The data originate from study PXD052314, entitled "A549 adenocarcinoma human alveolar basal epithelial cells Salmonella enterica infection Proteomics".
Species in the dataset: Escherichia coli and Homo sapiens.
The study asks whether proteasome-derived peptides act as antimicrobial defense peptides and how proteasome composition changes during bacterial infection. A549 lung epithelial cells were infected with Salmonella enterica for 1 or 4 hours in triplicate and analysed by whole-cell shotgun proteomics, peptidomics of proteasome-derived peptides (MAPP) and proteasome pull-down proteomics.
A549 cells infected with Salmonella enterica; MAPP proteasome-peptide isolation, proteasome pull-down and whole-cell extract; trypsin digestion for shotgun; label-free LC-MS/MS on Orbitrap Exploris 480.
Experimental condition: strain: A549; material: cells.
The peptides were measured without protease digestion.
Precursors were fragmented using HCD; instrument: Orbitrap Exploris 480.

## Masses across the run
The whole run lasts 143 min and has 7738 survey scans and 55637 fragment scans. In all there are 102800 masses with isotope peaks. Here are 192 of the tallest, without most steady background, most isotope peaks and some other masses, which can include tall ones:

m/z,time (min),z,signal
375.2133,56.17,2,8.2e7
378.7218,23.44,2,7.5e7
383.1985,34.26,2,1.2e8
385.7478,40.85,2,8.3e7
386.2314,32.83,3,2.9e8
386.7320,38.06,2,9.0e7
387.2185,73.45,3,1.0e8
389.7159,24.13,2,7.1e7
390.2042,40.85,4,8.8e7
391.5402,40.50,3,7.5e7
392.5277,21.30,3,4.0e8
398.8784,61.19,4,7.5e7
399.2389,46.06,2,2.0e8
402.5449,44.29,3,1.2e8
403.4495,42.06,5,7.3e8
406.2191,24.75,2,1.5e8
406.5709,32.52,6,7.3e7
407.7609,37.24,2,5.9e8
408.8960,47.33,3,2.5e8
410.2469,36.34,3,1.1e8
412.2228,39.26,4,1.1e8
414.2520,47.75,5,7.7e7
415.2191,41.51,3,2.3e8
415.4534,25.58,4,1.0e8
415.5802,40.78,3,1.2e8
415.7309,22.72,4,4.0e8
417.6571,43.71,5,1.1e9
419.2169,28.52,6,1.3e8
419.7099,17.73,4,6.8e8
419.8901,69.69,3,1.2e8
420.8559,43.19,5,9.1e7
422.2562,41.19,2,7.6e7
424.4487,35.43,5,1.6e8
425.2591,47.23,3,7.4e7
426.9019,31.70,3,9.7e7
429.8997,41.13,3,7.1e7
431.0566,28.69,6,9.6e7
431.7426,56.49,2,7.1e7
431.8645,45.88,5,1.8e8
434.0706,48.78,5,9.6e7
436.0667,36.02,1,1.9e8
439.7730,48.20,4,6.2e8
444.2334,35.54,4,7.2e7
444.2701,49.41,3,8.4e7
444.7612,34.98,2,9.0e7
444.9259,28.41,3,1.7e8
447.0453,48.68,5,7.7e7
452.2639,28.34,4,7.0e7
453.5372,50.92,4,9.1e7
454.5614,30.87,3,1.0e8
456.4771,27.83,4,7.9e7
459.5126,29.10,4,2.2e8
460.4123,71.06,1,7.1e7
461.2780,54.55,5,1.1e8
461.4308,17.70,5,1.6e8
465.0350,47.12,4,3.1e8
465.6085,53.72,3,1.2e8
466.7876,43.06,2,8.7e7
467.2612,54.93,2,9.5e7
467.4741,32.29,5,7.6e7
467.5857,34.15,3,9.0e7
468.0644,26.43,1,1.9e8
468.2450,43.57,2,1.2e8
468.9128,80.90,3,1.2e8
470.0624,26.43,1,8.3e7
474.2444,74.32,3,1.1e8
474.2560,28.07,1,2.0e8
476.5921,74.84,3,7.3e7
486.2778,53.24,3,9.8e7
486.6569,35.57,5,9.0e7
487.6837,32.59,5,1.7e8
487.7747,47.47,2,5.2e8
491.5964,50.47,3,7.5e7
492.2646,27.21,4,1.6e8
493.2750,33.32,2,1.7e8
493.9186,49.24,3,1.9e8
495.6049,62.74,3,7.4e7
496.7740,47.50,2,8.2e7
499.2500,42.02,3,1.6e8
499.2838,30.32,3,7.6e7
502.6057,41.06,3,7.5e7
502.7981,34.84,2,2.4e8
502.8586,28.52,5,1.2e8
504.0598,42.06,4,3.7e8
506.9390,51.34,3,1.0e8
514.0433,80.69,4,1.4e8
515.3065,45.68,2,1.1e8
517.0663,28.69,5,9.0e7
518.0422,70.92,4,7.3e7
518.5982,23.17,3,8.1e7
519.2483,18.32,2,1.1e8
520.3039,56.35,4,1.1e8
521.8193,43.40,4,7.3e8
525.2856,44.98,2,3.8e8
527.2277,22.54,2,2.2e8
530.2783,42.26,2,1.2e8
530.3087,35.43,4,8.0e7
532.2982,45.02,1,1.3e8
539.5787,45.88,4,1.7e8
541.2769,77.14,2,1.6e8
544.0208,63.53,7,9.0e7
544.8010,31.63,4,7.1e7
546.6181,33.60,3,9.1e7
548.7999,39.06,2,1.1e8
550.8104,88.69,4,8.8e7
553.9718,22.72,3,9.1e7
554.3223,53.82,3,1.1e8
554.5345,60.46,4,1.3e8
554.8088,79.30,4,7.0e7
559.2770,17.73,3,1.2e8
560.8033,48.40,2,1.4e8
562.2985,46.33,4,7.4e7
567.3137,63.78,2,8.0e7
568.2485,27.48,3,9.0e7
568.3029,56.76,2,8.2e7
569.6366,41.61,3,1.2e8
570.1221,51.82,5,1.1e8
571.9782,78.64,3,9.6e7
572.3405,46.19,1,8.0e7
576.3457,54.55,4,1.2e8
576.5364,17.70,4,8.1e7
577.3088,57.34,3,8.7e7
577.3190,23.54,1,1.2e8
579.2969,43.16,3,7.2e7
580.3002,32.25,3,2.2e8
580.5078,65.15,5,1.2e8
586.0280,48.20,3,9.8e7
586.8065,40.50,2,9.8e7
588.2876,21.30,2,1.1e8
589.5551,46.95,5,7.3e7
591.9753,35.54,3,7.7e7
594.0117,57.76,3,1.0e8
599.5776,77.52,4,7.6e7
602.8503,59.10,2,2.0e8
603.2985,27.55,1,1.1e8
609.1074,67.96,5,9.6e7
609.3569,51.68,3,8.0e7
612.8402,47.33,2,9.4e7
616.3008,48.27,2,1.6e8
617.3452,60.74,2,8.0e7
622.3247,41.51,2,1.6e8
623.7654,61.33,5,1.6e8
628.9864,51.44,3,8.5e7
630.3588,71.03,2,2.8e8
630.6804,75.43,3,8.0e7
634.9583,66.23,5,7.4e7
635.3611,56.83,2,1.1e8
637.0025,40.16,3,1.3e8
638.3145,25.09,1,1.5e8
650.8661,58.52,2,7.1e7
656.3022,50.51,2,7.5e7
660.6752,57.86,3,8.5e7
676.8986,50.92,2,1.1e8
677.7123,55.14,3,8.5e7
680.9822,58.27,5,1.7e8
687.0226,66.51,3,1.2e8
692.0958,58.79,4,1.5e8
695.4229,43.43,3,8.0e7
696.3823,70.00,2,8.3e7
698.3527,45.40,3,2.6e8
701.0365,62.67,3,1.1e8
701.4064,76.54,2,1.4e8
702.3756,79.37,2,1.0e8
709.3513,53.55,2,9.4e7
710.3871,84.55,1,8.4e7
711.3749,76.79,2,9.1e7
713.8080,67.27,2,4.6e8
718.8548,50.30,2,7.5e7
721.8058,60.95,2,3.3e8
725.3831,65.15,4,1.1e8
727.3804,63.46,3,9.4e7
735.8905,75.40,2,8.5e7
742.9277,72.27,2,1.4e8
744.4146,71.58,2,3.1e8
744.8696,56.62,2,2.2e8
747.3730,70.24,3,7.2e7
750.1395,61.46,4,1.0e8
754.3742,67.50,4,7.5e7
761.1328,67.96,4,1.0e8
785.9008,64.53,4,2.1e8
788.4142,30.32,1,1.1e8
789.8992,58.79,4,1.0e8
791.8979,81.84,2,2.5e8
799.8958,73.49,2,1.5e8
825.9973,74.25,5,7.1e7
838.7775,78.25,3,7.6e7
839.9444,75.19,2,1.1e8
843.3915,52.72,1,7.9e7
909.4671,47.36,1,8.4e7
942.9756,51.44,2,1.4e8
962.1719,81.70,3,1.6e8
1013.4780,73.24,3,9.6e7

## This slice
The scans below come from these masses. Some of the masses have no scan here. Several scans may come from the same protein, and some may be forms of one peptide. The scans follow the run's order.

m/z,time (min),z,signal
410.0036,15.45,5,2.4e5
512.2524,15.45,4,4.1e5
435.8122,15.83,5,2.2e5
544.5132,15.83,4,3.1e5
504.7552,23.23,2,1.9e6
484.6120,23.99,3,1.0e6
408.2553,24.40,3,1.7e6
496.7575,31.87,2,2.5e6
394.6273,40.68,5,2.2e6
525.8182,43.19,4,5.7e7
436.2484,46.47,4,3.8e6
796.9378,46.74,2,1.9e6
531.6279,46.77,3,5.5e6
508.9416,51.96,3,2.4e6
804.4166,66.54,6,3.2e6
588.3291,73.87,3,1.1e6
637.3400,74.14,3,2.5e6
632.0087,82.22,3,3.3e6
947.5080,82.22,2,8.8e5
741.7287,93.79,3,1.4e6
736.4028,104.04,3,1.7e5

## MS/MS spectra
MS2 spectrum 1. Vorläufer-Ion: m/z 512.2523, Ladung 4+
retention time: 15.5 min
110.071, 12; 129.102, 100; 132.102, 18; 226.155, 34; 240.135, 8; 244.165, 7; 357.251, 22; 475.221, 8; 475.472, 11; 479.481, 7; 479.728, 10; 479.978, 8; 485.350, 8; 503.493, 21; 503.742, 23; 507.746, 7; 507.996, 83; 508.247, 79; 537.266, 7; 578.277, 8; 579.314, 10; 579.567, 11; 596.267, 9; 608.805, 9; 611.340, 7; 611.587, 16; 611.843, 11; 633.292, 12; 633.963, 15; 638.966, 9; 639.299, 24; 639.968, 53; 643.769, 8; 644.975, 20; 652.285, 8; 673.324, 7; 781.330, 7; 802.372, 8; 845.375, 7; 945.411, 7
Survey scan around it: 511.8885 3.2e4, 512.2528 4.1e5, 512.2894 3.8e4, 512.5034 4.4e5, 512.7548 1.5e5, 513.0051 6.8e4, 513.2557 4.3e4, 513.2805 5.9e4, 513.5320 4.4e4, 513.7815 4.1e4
Match: KGEKEEEDKDDEEKPKI
Certainty: 99%
Could also be: none close
What each peak is:
110.071, 12 [n/a]; 129.102, 100 [n/a]; 132.102, 18 [y1]; 226.155, 34 [n/a]; 240.135, 8 [n/a]; 244.165, 7 [n/a]; 357.251, 22 [y3]; 475.221, 8 [n/a]; 475.472, 11 [n/a]; 479.481, 7 [n/a]; 479.728, 10 [n/a]; 479.978, 8 [n/a]; 485.350, 8 [y4]; 503.493, 21 [n/a]; 503.742, 23 [n/a]; 507.746, 7 [p-H2O⁴⁺]; 507.996, 83 [p-NH3⁴⁺]; 508.247, 79 [p-NH3⁴⁺ isotope]; 537.266, 7 [b9²⁺]; 578.277, 8 [n/a]; 579.314, 10 [n/a]; 579.567, 11 [n/a]; 596.267, 9 [b15³⁺]; 608.805, 9 [y10²⁺]; 611.340, 7 [n/a]; 611.587, 16 [n/a]; 611.843, 11 [n/a]; 633.292, 12 [n/a]; 633.963, 15 [n/a]; 638.966, 9 [b16³⁺]; 639.299, 24 [n/a]; 639.968, 53 [y16³⁺]; 643.769, 8 [b11-NH3²⁺]; 644.975, 20 [n/a]; 652.285, 8 [b11²⁺]; 673.324, 7 [y11²⁺]; 781.330, 7 [b13²⁺]; 802.372, 8 [y13²⁺]; 845.375, 7 [b14²⁺]; 945.411, 7 [b8]

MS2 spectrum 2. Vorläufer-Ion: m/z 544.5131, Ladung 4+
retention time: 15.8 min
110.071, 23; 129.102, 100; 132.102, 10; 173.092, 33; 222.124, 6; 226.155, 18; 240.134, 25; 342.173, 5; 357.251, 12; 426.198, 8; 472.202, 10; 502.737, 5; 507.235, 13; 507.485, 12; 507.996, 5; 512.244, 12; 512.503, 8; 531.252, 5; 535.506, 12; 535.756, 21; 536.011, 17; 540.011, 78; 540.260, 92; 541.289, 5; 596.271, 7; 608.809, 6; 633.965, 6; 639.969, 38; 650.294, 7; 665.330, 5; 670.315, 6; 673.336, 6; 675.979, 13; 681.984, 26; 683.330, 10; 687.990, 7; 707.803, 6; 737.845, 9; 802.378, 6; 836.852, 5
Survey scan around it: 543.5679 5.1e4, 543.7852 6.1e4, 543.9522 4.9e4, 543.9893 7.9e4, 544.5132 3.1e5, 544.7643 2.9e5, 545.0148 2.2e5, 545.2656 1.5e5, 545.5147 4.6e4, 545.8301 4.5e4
Relative to scan 1, this peptide measures about 129.04 Da heavier. Recurring here: scan 1's y1, y3, y10²⁺, y11²⁺, y13²⁺ and y16³⁺. Moved by the same mass, divided by the ion's charge: that scan's b16³⁺ to 681.984 (b17³⁺ here).
Match: EKGEKEEEDKDDEEKPKI
Certainty: 90%
Could also be: none close
What each peak is:
110.071, 23 [n/a]; 129.102, 100 [n/a]; 132.102, 10 [y1]; 173.092, 33 [n/a]; 222.124, 6 [n/a]; 226.155, 18 [internal-KP]; 240.134, 25 [b2-H2O]; 342.173, 5 [b6-H2O²⁺]; 357.251, 12 [y3]; 426.198, 8 [b4-H2O]; 472.202, 10 [n/a]; 502.737, 5 [n/a]; 507.235, 13 [n/a]; 507.485, 12 [n/a]; 507.996, 5 [n/a]; 512.244, 12 [n/a]; 512.503, 8 [n/a]; 531.252, 5 [n/a]; 535.506, 12 [n/a]; 535.756, 21 [n/a]; 536.011, 17 [n/a]; 540.011, 78 [p-H2O⁴⁺]; 540.260, 92 [p-NH3⁴⁺]; 541.289, 5 [n/a]; 596.271, 7 [n/a]; 608.809, 6 [y10²⁺]; 633.965, 6 [n/a]; 639.969, 38 [y16³⁺]; 650.294, 7 [b11-H2O²⁺]; 665.330, 5 [n/a]; 670.315, 6 [n/a]; 673.336, 6 [y11²⁺]; 675.979, 13 [n/a]; 681.984, 26 [b17³⁺]; 683.330, 10 [b6-H2O]; 687.990, 7 [n/a]; 707.803, 6 [b12-H2O²⁺]; 737.845, 9 [y12²⁺]; 802.378, 6 [y13²⁺]; 836.852, 5 [b14-H2O²⁺]

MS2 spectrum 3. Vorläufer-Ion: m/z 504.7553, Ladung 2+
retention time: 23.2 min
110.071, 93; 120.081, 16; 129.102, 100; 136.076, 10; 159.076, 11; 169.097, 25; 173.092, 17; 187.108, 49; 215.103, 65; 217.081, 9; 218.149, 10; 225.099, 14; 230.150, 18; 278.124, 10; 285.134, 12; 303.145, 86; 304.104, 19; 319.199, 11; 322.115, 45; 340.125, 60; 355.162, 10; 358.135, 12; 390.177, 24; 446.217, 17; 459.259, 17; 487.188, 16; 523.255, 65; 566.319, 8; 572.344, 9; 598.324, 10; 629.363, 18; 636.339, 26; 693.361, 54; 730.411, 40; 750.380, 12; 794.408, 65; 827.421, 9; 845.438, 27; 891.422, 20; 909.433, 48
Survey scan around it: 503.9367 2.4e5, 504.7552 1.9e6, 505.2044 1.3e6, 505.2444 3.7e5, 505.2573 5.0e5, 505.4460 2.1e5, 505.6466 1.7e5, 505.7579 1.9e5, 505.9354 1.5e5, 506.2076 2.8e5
Match: VDTGIGM[Oxidation]TKA
Certainty: 99%
Could also be: none close
What each peak is:
110.071, 93 [n/a]; 120.081, 16 [n/a]; 129.102, 100 [n/a]; 136.076, 10 [n/a]; 159.076, 11 [n/a]; 169.097, 25 [n/a]; 173.092, 17 [n/a]; 187.108, 49 [a2]; 215.103, 65 [b2]; 217.081, 9 [n/a]; 218.149, 10 [y2]; 225.099, 14 [n/a]; 230.150, 18 [n/a]; 278.124, 10 [n/a]; 285.134, 12 [n/a]; 303.145, 86 [n/a]; 304.104, 19 [n/a]; 319.199, 11 [y3]; 322.115, 45 [n/a]; 340.125, 60 [n/a]; 355.162, 10 [b4-H2O]; 358.135, 12 [n/a]; 390.177, 24 [n/a]; 446.217, 17 [y9-H2O²⁺]; 459.259, 17 [y5-CH4SO]; 487.188, 16 [n/a]; 523.255, 65 [y5]; 566.319, 8 [n/a]; 572.344, 9 [y6-CH4SO]; 598.324, 10 [n/a]; 629.363, 18 [y7-CH4SO]; 636.339, 26 [y6]; 693.361, 54 [y7]; 730.411, 40 [y8-CH4SO]; 750.380, 12 [n/a]; 794.408, 65 [y8]; 827.421, 9 [n/a]; 845.438, 27 [y9-CH4SO]; 891.422, 20 [y9-H2O]; 909.433, 48 [y9]

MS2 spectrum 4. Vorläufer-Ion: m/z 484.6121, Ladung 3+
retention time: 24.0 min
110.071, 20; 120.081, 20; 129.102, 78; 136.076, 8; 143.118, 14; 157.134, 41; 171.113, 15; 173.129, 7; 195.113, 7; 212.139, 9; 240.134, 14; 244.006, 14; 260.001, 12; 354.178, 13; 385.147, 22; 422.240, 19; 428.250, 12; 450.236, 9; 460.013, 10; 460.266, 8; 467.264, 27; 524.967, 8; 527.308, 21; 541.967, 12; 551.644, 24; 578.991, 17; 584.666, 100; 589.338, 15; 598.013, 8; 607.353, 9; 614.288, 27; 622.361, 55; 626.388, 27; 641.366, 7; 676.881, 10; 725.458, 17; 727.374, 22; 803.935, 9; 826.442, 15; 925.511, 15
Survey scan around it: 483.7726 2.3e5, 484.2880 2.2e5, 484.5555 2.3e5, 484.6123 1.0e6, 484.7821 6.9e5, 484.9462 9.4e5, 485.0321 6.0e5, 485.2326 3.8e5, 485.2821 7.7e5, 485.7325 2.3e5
Match: VAEKVVVITKHND
Certainty: 99%
Could also be: none close
What each peak is:
110.071, 20 [Imm-H]; 120.081, 20 [n/a]; 129.102, 78 [n/a]; 136.076, 8 [n/a]; 143.118, 14 [a2]; 157.134, 41 [n/a]; 171.113, 15 [b2]; 173.129, 7 [n/a]; 195.113, 7 [n/a]; 212.139, 9 [n/a]; 240.134, 14 [n/a]; 244.006, 14 [n/a]; 260.001, 12 [n/a]; 354.178, 13 [n/a]; 385.147, 22 [y3]; 422.240, 19 [n/a]; 428.250, 12 [b4]; 450.236, 9 [n/a]; 460.013, 10 [n/a]; 460.266, 8 [n/a]; 467.264, 27 [n/a]; 524.967, 8 [n/a]; 527.308, 21 [n/a]; 541.967, 12 [n/a]; 551.644, 24 [n/a]; 578.991, 17 [n/a]; 584.666, 100 [n/a]; 589.338, 15 [n/a]; 598.013, 8 [n/a]; 607.353, 9 [n/a]; 614.288, 27 [y5]; 622.361, 55 [n/a]; 626.388, 27 [b6]; 641.366, 7 [y11²⁺]; 676.881, 10 [y12²⁺]; 725.458, 17 [b7]; 727.374, 22 [y6]; 803.935, 9 [n/a]; 826.442, 15 [y7]; 925.511, 15 [y8]

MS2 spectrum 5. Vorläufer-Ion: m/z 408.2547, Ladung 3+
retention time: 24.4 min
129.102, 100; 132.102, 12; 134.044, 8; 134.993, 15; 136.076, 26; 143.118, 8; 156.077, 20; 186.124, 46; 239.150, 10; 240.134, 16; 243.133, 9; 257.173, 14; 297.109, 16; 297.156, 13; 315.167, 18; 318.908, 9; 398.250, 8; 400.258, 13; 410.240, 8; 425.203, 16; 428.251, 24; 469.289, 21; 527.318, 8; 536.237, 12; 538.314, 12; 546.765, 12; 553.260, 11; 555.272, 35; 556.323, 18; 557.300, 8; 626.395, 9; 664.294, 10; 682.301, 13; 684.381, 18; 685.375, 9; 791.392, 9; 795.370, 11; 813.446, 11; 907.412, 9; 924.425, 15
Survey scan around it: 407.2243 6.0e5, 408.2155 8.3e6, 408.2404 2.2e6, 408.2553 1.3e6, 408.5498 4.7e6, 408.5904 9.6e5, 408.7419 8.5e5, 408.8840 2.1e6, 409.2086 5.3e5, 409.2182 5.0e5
Against scan 4, the neutral mass is about 229.07 Da lighter. Shared peaks include scan 4's b4 and b6. Shifted by that mass: scan 4's y3 to 156.077 (y1 here).
Match: VAEKVVVITKH
Certainty: 90%
Could also be: none close
What each peak is:
129.102, 100 [n/a]; 132.102, 12 [n/a]; 134.044, 8 [n/a]; 134.993, 15 [n/a]; 136.076, 26 [n/a]; 143.118, 8 [a2]; 156.077, 20 [y1]; 186.124, 46 [n/a]; 239.150, 10 [n/a]; 240.134, 16 [n/a]; 243.133, 9 [n/a]; 257.173, 14 [n/a]; 297.109, 16 [n/a]; 297.156, 13 [n/a]; 315.167, 18 [n/a]; 318.908, 9 [n/a]; 398.250, 8 [y7²⁺]; 400.258, 13 [a4]; 410.240, 8 [b4-H2O]; 425.203, 16 [n/a]; 428.251, 24 [b4]; 469.289, 21 [n/a]; 527.318, 8 [b5]; 536.237, 12 [n/a]; 538.314, 12 [n/a]; 546.765, 12 [n/a]; 553.260, 11 [n/a]; 555.272, 35 [n/a]; 556.323, 18 [n/a]; 557.300, 8 [n/a]; 626.395, 9 [b6]; 664.294, 10 [n/a]; 682.301, 13 [n/a]; 684.381, 18 [n/a]; 685.375, 9 [n/a]; 791.392, 9 [n/a]; 795.370, 11 [n/a]; 813.446, 11 [n/a]; 907.412, 9 [n/a]; 924.425, 15 [n/a]

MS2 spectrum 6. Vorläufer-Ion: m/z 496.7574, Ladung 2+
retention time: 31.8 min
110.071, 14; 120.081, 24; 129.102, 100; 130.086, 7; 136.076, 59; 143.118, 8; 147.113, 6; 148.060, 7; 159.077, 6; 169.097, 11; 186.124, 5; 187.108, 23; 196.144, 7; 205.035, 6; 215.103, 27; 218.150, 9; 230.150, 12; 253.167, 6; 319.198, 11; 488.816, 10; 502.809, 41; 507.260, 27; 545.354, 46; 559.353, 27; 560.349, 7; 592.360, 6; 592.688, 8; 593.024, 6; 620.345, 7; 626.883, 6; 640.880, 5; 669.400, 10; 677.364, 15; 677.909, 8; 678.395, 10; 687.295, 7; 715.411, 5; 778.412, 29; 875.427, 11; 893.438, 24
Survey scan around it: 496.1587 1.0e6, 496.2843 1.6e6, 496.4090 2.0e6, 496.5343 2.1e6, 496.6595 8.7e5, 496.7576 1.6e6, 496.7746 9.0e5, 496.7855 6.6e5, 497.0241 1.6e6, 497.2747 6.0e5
Against scan 3, this peptide measures about 16.00 Da lighter. Shared peaks include that scan's b2, y2 and y3. Moved by the same mass: scan 3's y5 to 507.260, y6 to 620.345, y7 to 677.364, y8 to 778.412, y9 to 893.438.
Match: VDTGIGMTKA
Certainty: 99%
Could also be: none close
What each peak is:
110.071, 14 [n/a]; 120.081, 24 [n/a]; 129.102, 100 [n/a]; 130.086, 7 [n/a]; 136.076, 59 [n/a]; 143.118, 8 [n/a]; 147.113, 6 [n/a]; 148.060, 7 [n/a]; 159.077, 6 [n/a]; 169.097, 11 [n/a]; 186.124, 5 [n/a]; 187.108, 23 [a2]; 196.144, 7 [n/a]; 205.035, 6 [n/a]; 215.103, 27 [b2]; 218.150, 9 [y2]; 230.150, 12 [n/a]; 253.167, 6 [n/a]; 319.198, 11 [y3]; 488.816, 10 [n/a]; 502.809, 41 [n/a]; 507.260, 27 [y5]; 545.354, 46 [n/a]; 559.353, 27 [n/a]; 560.349, 7 [n/a]; 592.360, 6 [n/a]; 592.688, 8 [n/a]; 593.024, 6 [n/a]; 620.345, 7 [y6]; 626.883, 6 [n/a]; 640.880, 5 [n/a]; 669.400, 10 [n/a]; 677.364, 15 [y7]; 677.909, 8 [n/a]; 678.395, 10 [n/a]; 687.295, 7 [n/a]; 715.411, 5 [n/a]; 778.412, 29 [y8]; 875.427, 11 [y9-H2O]; 893.438, 24 [y9]

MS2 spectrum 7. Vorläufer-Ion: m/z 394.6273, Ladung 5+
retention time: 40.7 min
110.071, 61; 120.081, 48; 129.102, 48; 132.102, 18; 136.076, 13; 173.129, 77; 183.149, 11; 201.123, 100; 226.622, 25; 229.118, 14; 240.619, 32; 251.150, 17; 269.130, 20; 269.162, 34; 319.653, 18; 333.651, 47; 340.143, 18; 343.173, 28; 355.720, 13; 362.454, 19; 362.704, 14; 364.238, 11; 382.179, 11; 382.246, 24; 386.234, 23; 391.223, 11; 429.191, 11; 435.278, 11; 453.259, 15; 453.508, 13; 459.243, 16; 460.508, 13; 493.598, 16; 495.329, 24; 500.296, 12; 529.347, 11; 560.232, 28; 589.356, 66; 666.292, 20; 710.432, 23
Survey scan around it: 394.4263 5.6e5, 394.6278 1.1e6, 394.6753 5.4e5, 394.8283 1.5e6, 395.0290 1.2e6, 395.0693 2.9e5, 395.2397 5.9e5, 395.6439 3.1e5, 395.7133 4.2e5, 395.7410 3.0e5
Match: RADHGEPIGRGTKVILHL
Certainty: 99%
Could also be: none close
What each peak is:
110.071, 61 [Imm-H]; 120.081, 48 [n/a]; 129.102, 48 [n/a]; 132.102, 18 [y1]; 136.076, 13 [n/a]; 173.129, 77 [n/a]; 183.149, 11 [n/a]; 201.123, 100 [n/a]; 226.622, 25 [n/a]; 229.118, 14 [n/a]; 240.619, 32 [b4²⁺]; 251.150, 17 [y2-H2O]; 269.130, 20 [b5²⁺]; 269.162, 34 [y2]; 319.653, 18 [n/a]; 333.651, 47 [b6²⁺]; 340.143, 18 [n/a]; 343.173, 28 [b3]; 355.720, 13 [n/a]; 362.454, 19 [n/a]; 362.704, 14 [n/a]; 364.238, 11 [n/a]; 382.179, 11 [b7²⁺]; 382.246, 24 [y3]; 386.234, 23 [n/a]; 391.223, 11 [p-NH3⁵⁺]; 429.191, 11 [n/a]; 435.278, 11 [y12³⁺]; 453.259, 15 [n/a]; 453.508, 13 [n/a]; 459.243, 16 [b13³⁺]; 460.508, 13 [n/a]; 493.598, 16 [n/a]; 495.329, 24 [y4]; 500.296, 12 [n/a]; 529.347, 11 [n/a]; 560.232, 28 [n/a]; 589.356, 66 [n/a]; 666.292, 20 [b6]; 710.432, 23 [n/a]

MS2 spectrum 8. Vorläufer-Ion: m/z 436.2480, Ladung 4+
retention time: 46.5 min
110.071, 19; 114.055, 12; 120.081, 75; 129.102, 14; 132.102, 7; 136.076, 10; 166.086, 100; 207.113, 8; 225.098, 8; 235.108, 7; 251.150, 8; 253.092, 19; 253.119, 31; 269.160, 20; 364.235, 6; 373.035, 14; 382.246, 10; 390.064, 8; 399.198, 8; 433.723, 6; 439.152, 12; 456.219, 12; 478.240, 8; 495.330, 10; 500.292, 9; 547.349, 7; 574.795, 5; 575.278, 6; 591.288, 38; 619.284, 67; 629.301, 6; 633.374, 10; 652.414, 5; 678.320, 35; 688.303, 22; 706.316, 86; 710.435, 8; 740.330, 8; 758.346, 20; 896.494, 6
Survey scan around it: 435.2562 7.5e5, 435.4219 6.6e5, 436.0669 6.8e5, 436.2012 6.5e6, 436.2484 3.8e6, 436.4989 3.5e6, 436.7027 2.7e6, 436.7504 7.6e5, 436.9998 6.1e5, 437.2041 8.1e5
Compared with scan 7, the neutral mass is about 227.14 Da lighter. Recurring here: that scan's y1, y2, y3 and y4. Moved by the same mass: scan 7's b6 to 439.152 (b4 here).
Match: DHGEPIGRGTKVILHL
Certainty: 99%
Could also be: none close
What each peak is:
110.071, 19 [Imm-H]; 114.055, 12 [n/a]; 120.081, 75 [n/a]; 129.102, 14 [n/a]; 132.102, 7 [y1]; 136.076, 10 [n/a]; 166.086, 100 [n/a]; 207.113, 8 [n/a]; 225.098, 8 [a2]; 235.108, 7 [n/a]; 251.150, 8 [y2-H2O]; 253.092, 19 [b2]; 253.119, 31 [n/a]; 269.160, 20 [y2]; 364.235, 6 [y3-H2O]; 373.035, 14 [n/a]; 382.246, 10 [y3]; 390.064, 8 [n/a]; 399.198, 8 [n/a]; 433.723, 6 [n/a]; 439.152, 12 [b4]; 456.219, 12 [n/a]; 478.240, 8 [n/a]; 495.330, 10 [y4]; 500.292, 9 [n/a]; 547.349, 7 [y10²⁺]; 574.795, 5 [b11²⁺]; 575.278, 6 [n/a]; 591.288, 38 [n/a]; 619.284, 67 [n/a]; 629.301, 6 [n/a]; 633.374, 10 [n/a]; 652.414, 5 [y12²⁺]; 678.320, 35 [a7]; 688.303, 22 [b7-H2O]; 706.316, 86 [b7]; 710.435, 8 [n/a]; 740.330, 8 [n/a]; 758.346, 20 [n/a]; 896.494, 6 [n/a]

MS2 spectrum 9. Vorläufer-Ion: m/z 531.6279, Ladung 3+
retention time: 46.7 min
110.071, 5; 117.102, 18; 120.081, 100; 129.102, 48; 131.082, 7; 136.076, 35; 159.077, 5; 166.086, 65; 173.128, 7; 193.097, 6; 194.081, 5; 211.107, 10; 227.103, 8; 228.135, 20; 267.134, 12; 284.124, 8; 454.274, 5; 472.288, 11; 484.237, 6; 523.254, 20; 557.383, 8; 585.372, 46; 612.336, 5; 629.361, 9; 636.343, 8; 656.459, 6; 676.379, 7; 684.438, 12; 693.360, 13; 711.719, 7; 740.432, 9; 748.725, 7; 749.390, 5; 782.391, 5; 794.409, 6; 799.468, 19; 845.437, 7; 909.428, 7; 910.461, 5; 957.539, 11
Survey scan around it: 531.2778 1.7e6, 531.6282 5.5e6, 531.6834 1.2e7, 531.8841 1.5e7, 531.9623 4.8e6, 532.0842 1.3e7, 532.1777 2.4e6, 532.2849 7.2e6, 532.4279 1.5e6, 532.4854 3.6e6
Match: RTLTIVDTGIGM[Oxidation]TKA
Certainty: 50%
Could also be: RTLTLVDTGIGM[Oxidation]TKA (confidence 50%)
What each peak is for the first candidate:
110.071, 5 [n/a]; 117.102, 18 [n/a]; 120.081, 100 [n/a]; 129.102, 48 [n/a]; 131.082, 7 [n/a]; 136.076, 35 [n/a]; 159.077, 5 [n/a]; 166.086, 65 [n/a]; 173.128, 7 [n/a]; 193.097, 6 [n/a]; 194.081, 5 [n/a]; 211.107, 10 [n/a]; 227.103, 8 [n/a]; 228.135, 20 [b4-NH3²⁺]; 267.134, 12 [n/a]; 284.124, 8 [n/a]; 454.274, 5 [b4-H2O]; 472.288, 11 [b4]; 484.237, 6 [n/a]; 523.254, 20 [y5]; 557.383, 8 [n/a]; 585.372, 46 [b5]; 612.336, 5 [n/a]; 629.361, 9 [y7-CH4SO]; 636.343, 8 [y6]; 656.459, 6 [n/a]; 676.379, 7 [n/a]; 684.438, 12 [b6]; 693.360, 13 [y7]; 711.719, 7 [n/a]; 740.432, 9 [n/a]; 748.725, 7 [n/a]; 749.390, 5 [n/a]; 782.391, 5 [n/a]; 794.409, 6 [y8]; 799.468, 19 [b7]; 845.437, 7 [y9-CH4SO]; 909.428, 7 [y9]; 910.461, 5 [n/a]; 957.539, 11 [b9]

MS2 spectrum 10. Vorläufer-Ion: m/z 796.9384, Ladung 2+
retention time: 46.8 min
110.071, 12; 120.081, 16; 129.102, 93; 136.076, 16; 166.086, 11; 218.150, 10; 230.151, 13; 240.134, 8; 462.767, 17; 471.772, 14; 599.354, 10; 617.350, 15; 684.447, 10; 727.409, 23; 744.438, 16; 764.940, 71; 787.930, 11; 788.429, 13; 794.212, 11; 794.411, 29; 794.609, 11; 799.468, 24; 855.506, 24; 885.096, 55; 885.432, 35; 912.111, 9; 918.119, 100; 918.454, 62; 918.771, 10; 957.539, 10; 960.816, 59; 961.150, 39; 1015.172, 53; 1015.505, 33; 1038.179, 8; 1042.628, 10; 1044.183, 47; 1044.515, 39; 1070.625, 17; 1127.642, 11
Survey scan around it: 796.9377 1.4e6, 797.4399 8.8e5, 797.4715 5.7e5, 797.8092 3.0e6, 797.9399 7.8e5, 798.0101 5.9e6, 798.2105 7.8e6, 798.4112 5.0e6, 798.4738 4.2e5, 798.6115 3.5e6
Match: RTLTIVDTGIGM[Oxidation]TKA
Certainty: 45%
Could also be: RTLTLVDTGIGM[Oxidation]TKA (confidence 45%)
What each peak is for the first candidate:
110.071, 12 [n/a]; 120.081, 16 [n/a]; 129.102, 93 [n/a]; 136.076, 16 [n/a]; 166.086, 11 [n/a]; 218.150, 10 [y2]; 230.151, 13 [n/a]; 240.134, 8 [n/a]; 462.767, 17 [n/a]; 471.772, 14 [n/a]; 599.354, 10 [n/a]; 617.350, 15 [n/a]; 684.447, 10 [b6]; 727.409, 23 [n/a]; 744.438, 16 [n/a]; 764.940, 71 [p-CH4SO²⁺]; 787.930, 11 [p-H2O²⁺]; 788.429, 13 [p-NH3²⁺]; 794.212, 11 [n/a]; 794.411, 29 [y8]; 794.609, 11 [n/a]; 799.468, 24 [b7]; 855.506, 24 [n/a]; 885.096, 55 [n/a]; 885.432, 35 [n/a]; 912.111, 9 [n/a]; 918.119, 100 [n/a]; 918.454, 62 [n/a]; 918.771, 10 [n/a]; 957.539, 10 [b9]; 960.816, 59 [n/a]; 961.150, 39 [n/a]; 1015.172, 53 [n/a]; 1015.505, 33 [n/a]; 1038.179, 8 [n/a]; 1042.628, 10 [a10]; 1044.183, 47 [n/a]; 1044.515, 39 [n/a]; 1070.625, 17 [b10]; 1127.642, 11 [b11]

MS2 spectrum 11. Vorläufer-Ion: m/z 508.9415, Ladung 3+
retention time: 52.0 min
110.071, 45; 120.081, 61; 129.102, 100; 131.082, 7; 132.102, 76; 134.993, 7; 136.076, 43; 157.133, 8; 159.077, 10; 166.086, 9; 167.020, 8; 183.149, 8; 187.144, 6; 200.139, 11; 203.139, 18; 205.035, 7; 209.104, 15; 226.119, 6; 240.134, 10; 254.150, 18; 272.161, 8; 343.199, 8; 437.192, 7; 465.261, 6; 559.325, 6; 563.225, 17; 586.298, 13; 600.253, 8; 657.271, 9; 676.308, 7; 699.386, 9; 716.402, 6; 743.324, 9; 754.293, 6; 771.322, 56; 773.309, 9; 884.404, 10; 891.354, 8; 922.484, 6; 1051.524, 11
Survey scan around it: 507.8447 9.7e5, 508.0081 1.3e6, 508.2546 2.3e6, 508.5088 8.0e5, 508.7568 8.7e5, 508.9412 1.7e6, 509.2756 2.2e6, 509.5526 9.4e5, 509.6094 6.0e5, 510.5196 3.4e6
Match: GTIAKSGTKAFMEAL
Certainty: 90%
Could also be: none close
What each peak is:
110.071, 45 [n/a]; 120.081, 61 [Imm-F]; 129.102, 100 [n/a]; 131.082, 7 [a2]; 132.102, 76 [y1]; 134.993, 7 [n/a]; 136.076, 43 [n/a]; 157.133, 8 [n/a]; 159.077, 10 [b2]; 166.086, 9 [n/a]; 167.020, 8 [n/a]; 183.149, 8 [n/a]; 187.144, 6 [n/a]; 200.139, 11 [n/a]; 203.139, 18 [y2]; 205.035, 7 [n/a]; 209.104, 15 [n/a]; 226.119, 6 [n/a]; 240.134, 10 [n/a]; 254.150, 18 [b3-H2O]; 272.161, 8 [b3]; 343.199, 8 [b4]; 437.192, 7 [n/a]; 465.261, 6 [n/a]; 559.325, 6 [n/a]; 563.225, 17 [n/a]; 586.298, 13 [n/a]; 600.253, 8 [n/a]; 657.271, 9 [n/a]; 676.308, 7 [n/a]; 699.386, 9 [n/a]; 716.402, 6 [n/a]; 743.324, 9 [n/a]; 754.293, 6 [n/a]; 771.322, 56 [n/a]; 773.309, 9 [n/a]; 884.404, 10 [n/a]; 891.354, 8 [n/a]; 922.484, 6 [n/a]; 1051.524, 11 [n/a]

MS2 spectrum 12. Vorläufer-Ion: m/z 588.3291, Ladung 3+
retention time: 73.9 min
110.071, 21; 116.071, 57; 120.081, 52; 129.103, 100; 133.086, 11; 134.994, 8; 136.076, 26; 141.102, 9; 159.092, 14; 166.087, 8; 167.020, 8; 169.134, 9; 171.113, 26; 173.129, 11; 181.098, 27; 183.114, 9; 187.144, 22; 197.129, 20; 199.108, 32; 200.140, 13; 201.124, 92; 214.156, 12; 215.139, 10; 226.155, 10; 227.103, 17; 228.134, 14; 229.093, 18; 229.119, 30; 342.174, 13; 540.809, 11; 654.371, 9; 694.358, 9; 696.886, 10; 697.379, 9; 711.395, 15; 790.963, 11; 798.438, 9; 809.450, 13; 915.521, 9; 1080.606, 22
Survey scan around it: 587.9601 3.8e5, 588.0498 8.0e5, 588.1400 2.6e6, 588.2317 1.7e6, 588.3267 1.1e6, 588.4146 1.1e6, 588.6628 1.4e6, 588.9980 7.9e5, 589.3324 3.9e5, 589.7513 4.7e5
Match: DLINNLGTIAKSGTKAF
Certainty: 90%
Could also be: none close
What each peak is:
110.071, 21 [n/a]; 116.071, 57 [n/a]; 120.081, 52 [Imm-F]; 129.103, 100 [n/a]; 133.086, 11 [n/a]; 134.994, 8 [n/a]; 136.076, 26 [n/a]; 141.102, 9 [n/a]; 159.092, 14 [n/a]; 166.087, 8 [y1]; 167.020, 8 [n/a]; 169.134, 9 [n/a]; 171.113, 26 [n/a]; 173.129, 11 [n/a]; 181.098, 27 [n/a]; 183.114, 9 [y3²⁺]; 187.144, 22 [n/a]; 197.129, 20 [n/a]; 199.108, 32 [n/a]; 200.140, 13 [n/a]; 201.124, 92 [a2]; 214.156, 12 [n/a]; 215.139, 10 [n/a]; 226.155, 10 [n/a]; 227.103, 17 [n/a]; 228.134, 14 [n/a]; 229.093, 18 [n/a]; 229.119, 30 [b2]; 342.174, 13 [n/a]; 540.809, 11 [y11²⁺]; 654.371, 9 [y13²⁺]; 694.358, 9 [n/a]; 696.886, 10 [n/a]; 697.379, 9 [n/a]; 711.395, 15 [y14²⁺]; 790.963, 11 [n/a]; 798.438, 9 [n/a]; 809.450, 13 [y8]; 915.521, 9 [n/a]; 1080.606, 22 [y11]

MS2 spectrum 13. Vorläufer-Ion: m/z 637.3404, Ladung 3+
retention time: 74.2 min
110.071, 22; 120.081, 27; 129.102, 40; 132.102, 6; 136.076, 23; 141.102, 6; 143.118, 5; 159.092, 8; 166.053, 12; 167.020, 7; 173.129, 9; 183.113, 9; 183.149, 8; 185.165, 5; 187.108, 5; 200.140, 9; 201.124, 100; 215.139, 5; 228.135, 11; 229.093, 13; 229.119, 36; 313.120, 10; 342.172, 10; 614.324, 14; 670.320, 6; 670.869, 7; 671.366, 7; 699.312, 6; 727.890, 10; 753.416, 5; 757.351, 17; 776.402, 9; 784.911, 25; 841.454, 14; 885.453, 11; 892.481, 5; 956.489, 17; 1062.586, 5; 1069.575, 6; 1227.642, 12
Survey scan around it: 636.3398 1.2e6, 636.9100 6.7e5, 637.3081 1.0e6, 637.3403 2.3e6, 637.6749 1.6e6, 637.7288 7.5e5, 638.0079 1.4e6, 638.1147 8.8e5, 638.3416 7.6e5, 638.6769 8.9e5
Against scan 12, the neutral mass is about 147.03 Da heavier. Recurring here: scan 12's b2. Shifted by that mass, divided by the ion's charge: that scan's y1 to 313.120 (y2 here), y8 to 956.489 (y9 here), y11 to 1227.642 (y12 here), y11²⁺ to 614.324 (y12²⁺ here), y13²⁺ to 727.890 (y14²⁺ here).
Match: DLINNLGTIAKSGTKAFM[Oxidation]
Certainty: 99%
Could also be: none close
What each peak is:
110.071, 22 [n/a]; 120.081, 27 [Imm-F]; 129.102, 40 [n/a]; 132.102, 6 [n/a]; 136.076, 23 [n/a]; 141.102, 6 [n/a]; 143.118, 5 [n/a]; 159.092, 8 [n/a]; 166.053, 12 [y1]; 167.020, 7 [n/a]; 173.129, 9 [n/a]; 183.113, 9 [n/a]; 183.149, 8 [n/a]; 185.165, 5 [n/a]; 187.108, 5 [n/a]; 200.140, 9 [internal-AK]; 201.124, 100 [a2]; 215.139, 5 [internal-TI]; 228.135, 11 [internal-IN]; 229.093, 13 [internal-NN]; 229.119, 36 [b2]; 313.120, 10 [y2]; 342.172, 10 [n/a]; 614.324, 14 [y12²⁺]; 670.320, 6 [y6]; 670.869, 7 [y13²⁺]; 671.366, 7 [y13²⁺ isotope]; 699.312, 6 [n/a]; 727.890, 10 [y14²⁺]; 753.416, 5 [n/a]; 757.351, 17 [y7]; 776.402, 9 [y15-NH3²⁺]; 784.911, 25 [y15²⁺]; 841.454, 14 [n/a]; 885.453, 11 [y8]; 892.481, 5 [n/a]; 956.489, 17 [y9]; 1062.586, 5 [n/a]; 1069.575, 6 [y10]; 1227.642, 12 [y12]

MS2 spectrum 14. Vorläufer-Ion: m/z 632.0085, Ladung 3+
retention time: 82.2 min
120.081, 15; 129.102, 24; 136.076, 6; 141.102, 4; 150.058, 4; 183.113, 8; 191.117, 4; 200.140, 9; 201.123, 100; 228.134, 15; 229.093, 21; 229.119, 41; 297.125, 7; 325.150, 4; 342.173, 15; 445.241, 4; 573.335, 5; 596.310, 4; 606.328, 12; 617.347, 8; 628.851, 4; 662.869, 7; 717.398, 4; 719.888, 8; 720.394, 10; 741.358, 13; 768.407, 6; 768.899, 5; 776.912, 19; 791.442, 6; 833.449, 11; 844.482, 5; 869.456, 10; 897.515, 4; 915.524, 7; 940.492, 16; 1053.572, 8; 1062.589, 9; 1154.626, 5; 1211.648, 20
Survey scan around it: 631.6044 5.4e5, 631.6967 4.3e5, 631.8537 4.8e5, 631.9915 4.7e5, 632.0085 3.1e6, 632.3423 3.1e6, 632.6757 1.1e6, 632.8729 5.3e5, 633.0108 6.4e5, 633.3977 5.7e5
Against scan 13, the neutral mass is about 16.00 Da lighter. Recurring here: that scan's b2. Moved by the same mass: scan 13's y1 to 150.058, y2 to 297.125, y7 to 741.358, y8 to 869.456, y9 to 940.492.
Match: DLINNLGTIAKSGTKAFM
Certainty: 99%
Could also be: none close
What each peak is:
120.081, 15 [Imm-F]; 129.102, 24 [n/a]; 136.076, 6 [n/a]; 141.102, 4 [n/a]; 150.058, 4 [y1]; 183.113, 8 [n/a]; 191.117, 4 [n/a]; 200.140, 9 [internal-AK]; 201.123, 100 [a2]; 228.134, 15 [internal-IN]; 229.093, 21 [internal-NN]; 229.119, 41 [b2]; 297.125, 7 [y2]; 325.150, 4 [n/a]; 342.173, 15 [n/a]; 445.241, 4 [n/a]; 573.335, 5 [n/a]; 596.310, 4 [n/a]; 606.328, 12 [y12²⁺]; 617.347, 8 [n/a]; 628.851, 4 [n/a]; 662.869, 7 [y13²⁺]; 717.398, 4 [n/a]; 719.888, 8 [y14²⁺]; 720.394, 10 [y14²⁺ isotope]; 741.358, 13 [y7]; 768.407, 6 [y15-NH3²⁺]; 768.899, 5 [n/a]; 776.912, 19 [y15²⁺]; 791.442, 6 [n/a]; 833.449, 11 [y16²⁺]; 844.482, 5 [n/a]; 869.456, 10 [y8]; 897.515, 4 [n/a]; 915.524, 7 [n/a]; 940.492, 16 [y9]; 1053.572, 8 [y10]; 1062.589, 9 [n/a]; 1154.626, 5 [y11]; 1211.648, 20 [y12]

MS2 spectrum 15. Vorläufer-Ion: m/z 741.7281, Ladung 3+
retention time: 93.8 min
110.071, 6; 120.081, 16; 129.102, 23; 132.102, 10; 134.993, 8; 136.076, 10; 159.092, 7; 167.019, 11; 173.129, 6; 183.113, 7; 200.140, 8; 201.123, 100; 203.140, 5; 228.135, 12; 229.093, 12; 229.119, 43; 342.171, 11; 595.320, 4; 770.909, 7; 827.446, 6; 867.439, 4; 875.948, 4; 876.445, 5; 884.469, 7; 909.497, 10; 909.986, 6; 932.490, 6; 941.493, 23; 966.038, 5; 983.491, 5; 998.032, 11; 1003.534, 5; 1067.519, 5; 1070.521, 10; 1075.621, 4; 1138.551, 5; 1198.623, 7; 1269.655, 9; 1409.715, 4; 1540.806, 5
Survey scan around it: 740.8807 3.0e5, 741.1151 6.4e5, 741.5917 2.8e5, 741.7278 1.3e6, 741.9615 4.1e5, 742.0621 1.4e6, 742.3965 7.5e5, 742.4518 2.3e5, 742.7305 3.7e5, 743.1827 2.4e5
Compared with scan 13, this peptide measures about 313.16 Da heavier. Recurring here: that scan's b2. Moved by the same mass: that scan's y6 to 983.491 (y9 here), y7 to 1070.521 (y10 here), y8 to 1198.623 (y11 here), y9 to 1269.655 (y12 here), y12 to 1540.806 (y15 here).
Match: DLINNLGTIAKSGTKAFM[Oxidation]EAL
Certainty: 99%
Could also be: none close
What each peak is:
110.071, 6 [n/a]; 120.081, 16 [Imm-F]; 129.102, 23 [n/a]; 132.102, 10 [y1]; 134.993, 8 [n/a]; 136.076, 10 [n/a]; 159.092, 7 [n/a]; 167.019, 11 [n/a]; 173.129, 6 [n/a]; 183.113, 7 [n/a]; 200.140, 8 [internal-AK]; 201.123, 100 [a2]; 203.140, 5 [y2]; 228.135, 12 [internal-IN]; 229.093, 12 [internal-NN]; 229.119, 43 [b2]; 342.171, 11 [n/a]; 595.320, 4 [n/a]; 770.909, 7 [y15²⁺]; 827.446, 6 [y16²⁺]; 867.439, 4 [n/a]; 875.948, 4 [n/a]; 876.445, 5 [n/a]; 884.469, 7 [y17²⁺]; 909.497, 10 [y18-CH4SO²⁺]; 909.986, 6 [n/a]; 932.490, 6 [y18-H2O²⁺]; 941.493, 23 [y18²⁺]; 966.038, 5 [y19-CH4SO²⁺]; 983.491, 5 [y9]; 998.032, 11 [y19²⁺]; 1003.534, 5 [n/a]; 1067.519, 5 [n/a]; 1070.521, 10 [y10]; 1075.621, 4 [n/a]; 1138.551, 5 [n/a]; 1198.623, 7 [y11]; 1269.655, 9 [y12]; 1409.715, 4 [n/a]; 1540.806, 5 [y15]

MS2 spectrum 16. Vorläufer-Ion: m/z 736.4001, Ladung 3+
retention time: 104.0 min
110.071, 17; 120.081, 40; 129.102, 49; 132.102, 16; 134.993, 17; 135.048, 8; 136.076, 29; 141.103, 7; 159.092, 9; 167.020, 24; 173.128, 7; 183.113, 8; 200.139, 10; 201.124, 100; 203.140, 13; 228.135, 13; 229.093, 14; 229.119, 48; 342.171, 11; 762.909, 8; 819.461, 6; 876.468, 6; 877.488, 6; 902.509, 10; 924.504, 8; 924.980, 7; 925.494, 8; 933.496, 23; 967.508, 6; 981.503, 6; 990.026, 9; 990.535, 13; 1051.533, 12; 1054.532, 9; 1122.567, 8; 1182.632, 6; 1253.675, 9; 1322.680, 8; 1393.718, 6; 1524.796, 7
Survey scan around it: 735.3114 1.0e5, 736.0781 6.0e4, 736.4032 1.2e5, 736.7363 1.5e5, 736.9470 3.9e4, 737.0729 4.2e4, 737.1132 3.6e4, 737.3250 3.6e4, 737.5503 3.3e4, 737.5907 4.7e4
Relative to scan 15, this peptide measures about 15.98 Da lighter. The peaks in common include scan 15's b2, y1 and y2. Moved by the same mass: that scan's y9 to 967.508, y10 to 1054.532, y11 to 1182.632, y12 to 1253.675, y15 to 1524.796.
Match: DLINNLGTIAKSGTKAFMEAL
Certainty: 90%
Could also be: none close
What each peak is:
110.071, 17 [n/a]; 120.081, 40 [Imm-F]; 129.102, 49 [n/a]; 132.102, 16 [y1]; 134.993, 17 [n/a]; 135.048, 8 [n/a]; 136.076, 29 [n/a]; 141.103, 7 [n/a]; 159.092, 9 [n/a]; 167.020, 24 [n/a]; 173.128, 7 [n/a]; 183.113, 8 [n/a]; 200.139, 10 [internal-AK]; 201.124, 100 [a2]; 203.140, 13 [y2]; 228.135, 13 [internal-IN]; 229.093, 14 [internal-NN]; 229.119, 48 [b2]; 342.171, 11 [n/a]; 762.909, 8 [y15²⁺]; 819.461, 6 [y16²⁺]; 876.468, 6 [y17²⁺]; 877.488, 6 [n/a]; 902.509, 10 [n/a]; 924.504, 8 [y18-H2O²⁺]; 924.980, 7 [y18-NH3²⁺]; 925.494, 8 [n/a]; 933.496, 23 [y18²⁺]; 967.508, 6 [y9]; 981.503, 6 [y19-NH3²⁺]; 990.026, 9 [y19²⁺]; 990.535, 13 [y19²⁺ isotope]; 1051.533, 12 [n/a]; 1054.532, 9 [y10]; 1122.567, 8 [n/a]; 1182.632, 6 [y11]; 1253.675, 9 [y12]; 1322.680, 8 [n/a]; 1393.718, 6 [n/a]; 1524.796, 7 [y15]

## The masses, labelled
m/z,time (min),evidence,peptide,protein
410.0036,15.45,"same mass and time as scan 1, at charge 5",KGEKEEEDKDDEEKPKI,HSP90AB1 (or a close relative)
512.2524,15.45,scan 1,KGEKEEEDKDDEEKPKI,HSP90AB1 (or a close relative)
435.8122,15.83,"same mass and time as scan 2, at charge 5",EKGEKEEEDKDDEEKPKI,HSP90AB1 (or a close relative)
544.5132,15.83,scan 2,EKGEKEEEDKDDEEKPKI,HSP90AB1 (or a close relative)
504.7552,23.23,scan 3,VDTGIGM[Oxidation]TKA,HSP90AB1 (or a close relative)
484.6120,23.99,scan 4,VAEKVVVITKHND,HSP90AB1
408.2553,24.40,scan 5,VAEKVVVITKH,HSP90AB1
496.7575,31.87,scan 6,VDTGIGMTKA,HSP90AB1 (or a close relative)
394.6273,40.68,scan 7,RADHGEPIGRGTKVILHL,HSP90AB1
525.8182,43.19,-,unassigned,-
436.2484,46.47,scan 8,DHGEPIGRGTKVILHL,HSP90AB1 (or a close relative)
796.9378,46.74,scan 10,RTLTIVDTGIGM[Oxidation]TKA (I or L uncertain),HSP90AB1 (or a close relative)
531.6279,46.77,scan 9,RTLTIVDTGIGM[Oxidation]TKA (I or L uncertain),HSP90AB1 (or a close relative)
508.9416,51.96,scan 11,GTIAKSGTKAFMEAL,HSP90AB1 (or a close relative)
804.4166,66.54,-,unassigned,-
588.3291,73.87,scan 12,DLINNLGTIAKSGTKAF,HSP90AB1 (or a close relative)
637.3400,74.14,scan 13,DLINNLGTIAKSGTKAFM[Oxidation],HSP90AB1 (or a close relative)
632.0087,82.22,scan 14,DLINNLGTIAKSGTKAFM,HSP90AB1 (or a close relative)
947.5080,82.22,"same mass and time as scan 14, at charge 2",DLINNLGTIAKSGTKAFM,HSP90AB1 (or a close relative)
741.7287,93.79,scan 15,DLINNLGTIAKSGTKAFM[Oxidation]EAL,HSP90AB1 (or a close relative)
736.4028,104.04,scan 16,DLINNLGTIAKSGTKAFMEAL,HSP90AB1 (or a close relative)

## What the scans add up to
- Scans 1, 2, 3, 4, 5, 6, 7, 8, 9, 10, 11, 12, 13, 14, 15 and 16: 12 peptides of Heat shock protein HSP 90-beta (HSP90AB1, P08238). These scans cover residues 82-117, 139-151, 168-185 and 233-250 of its 724 residues. 9 of the peptides could also come from a close relative.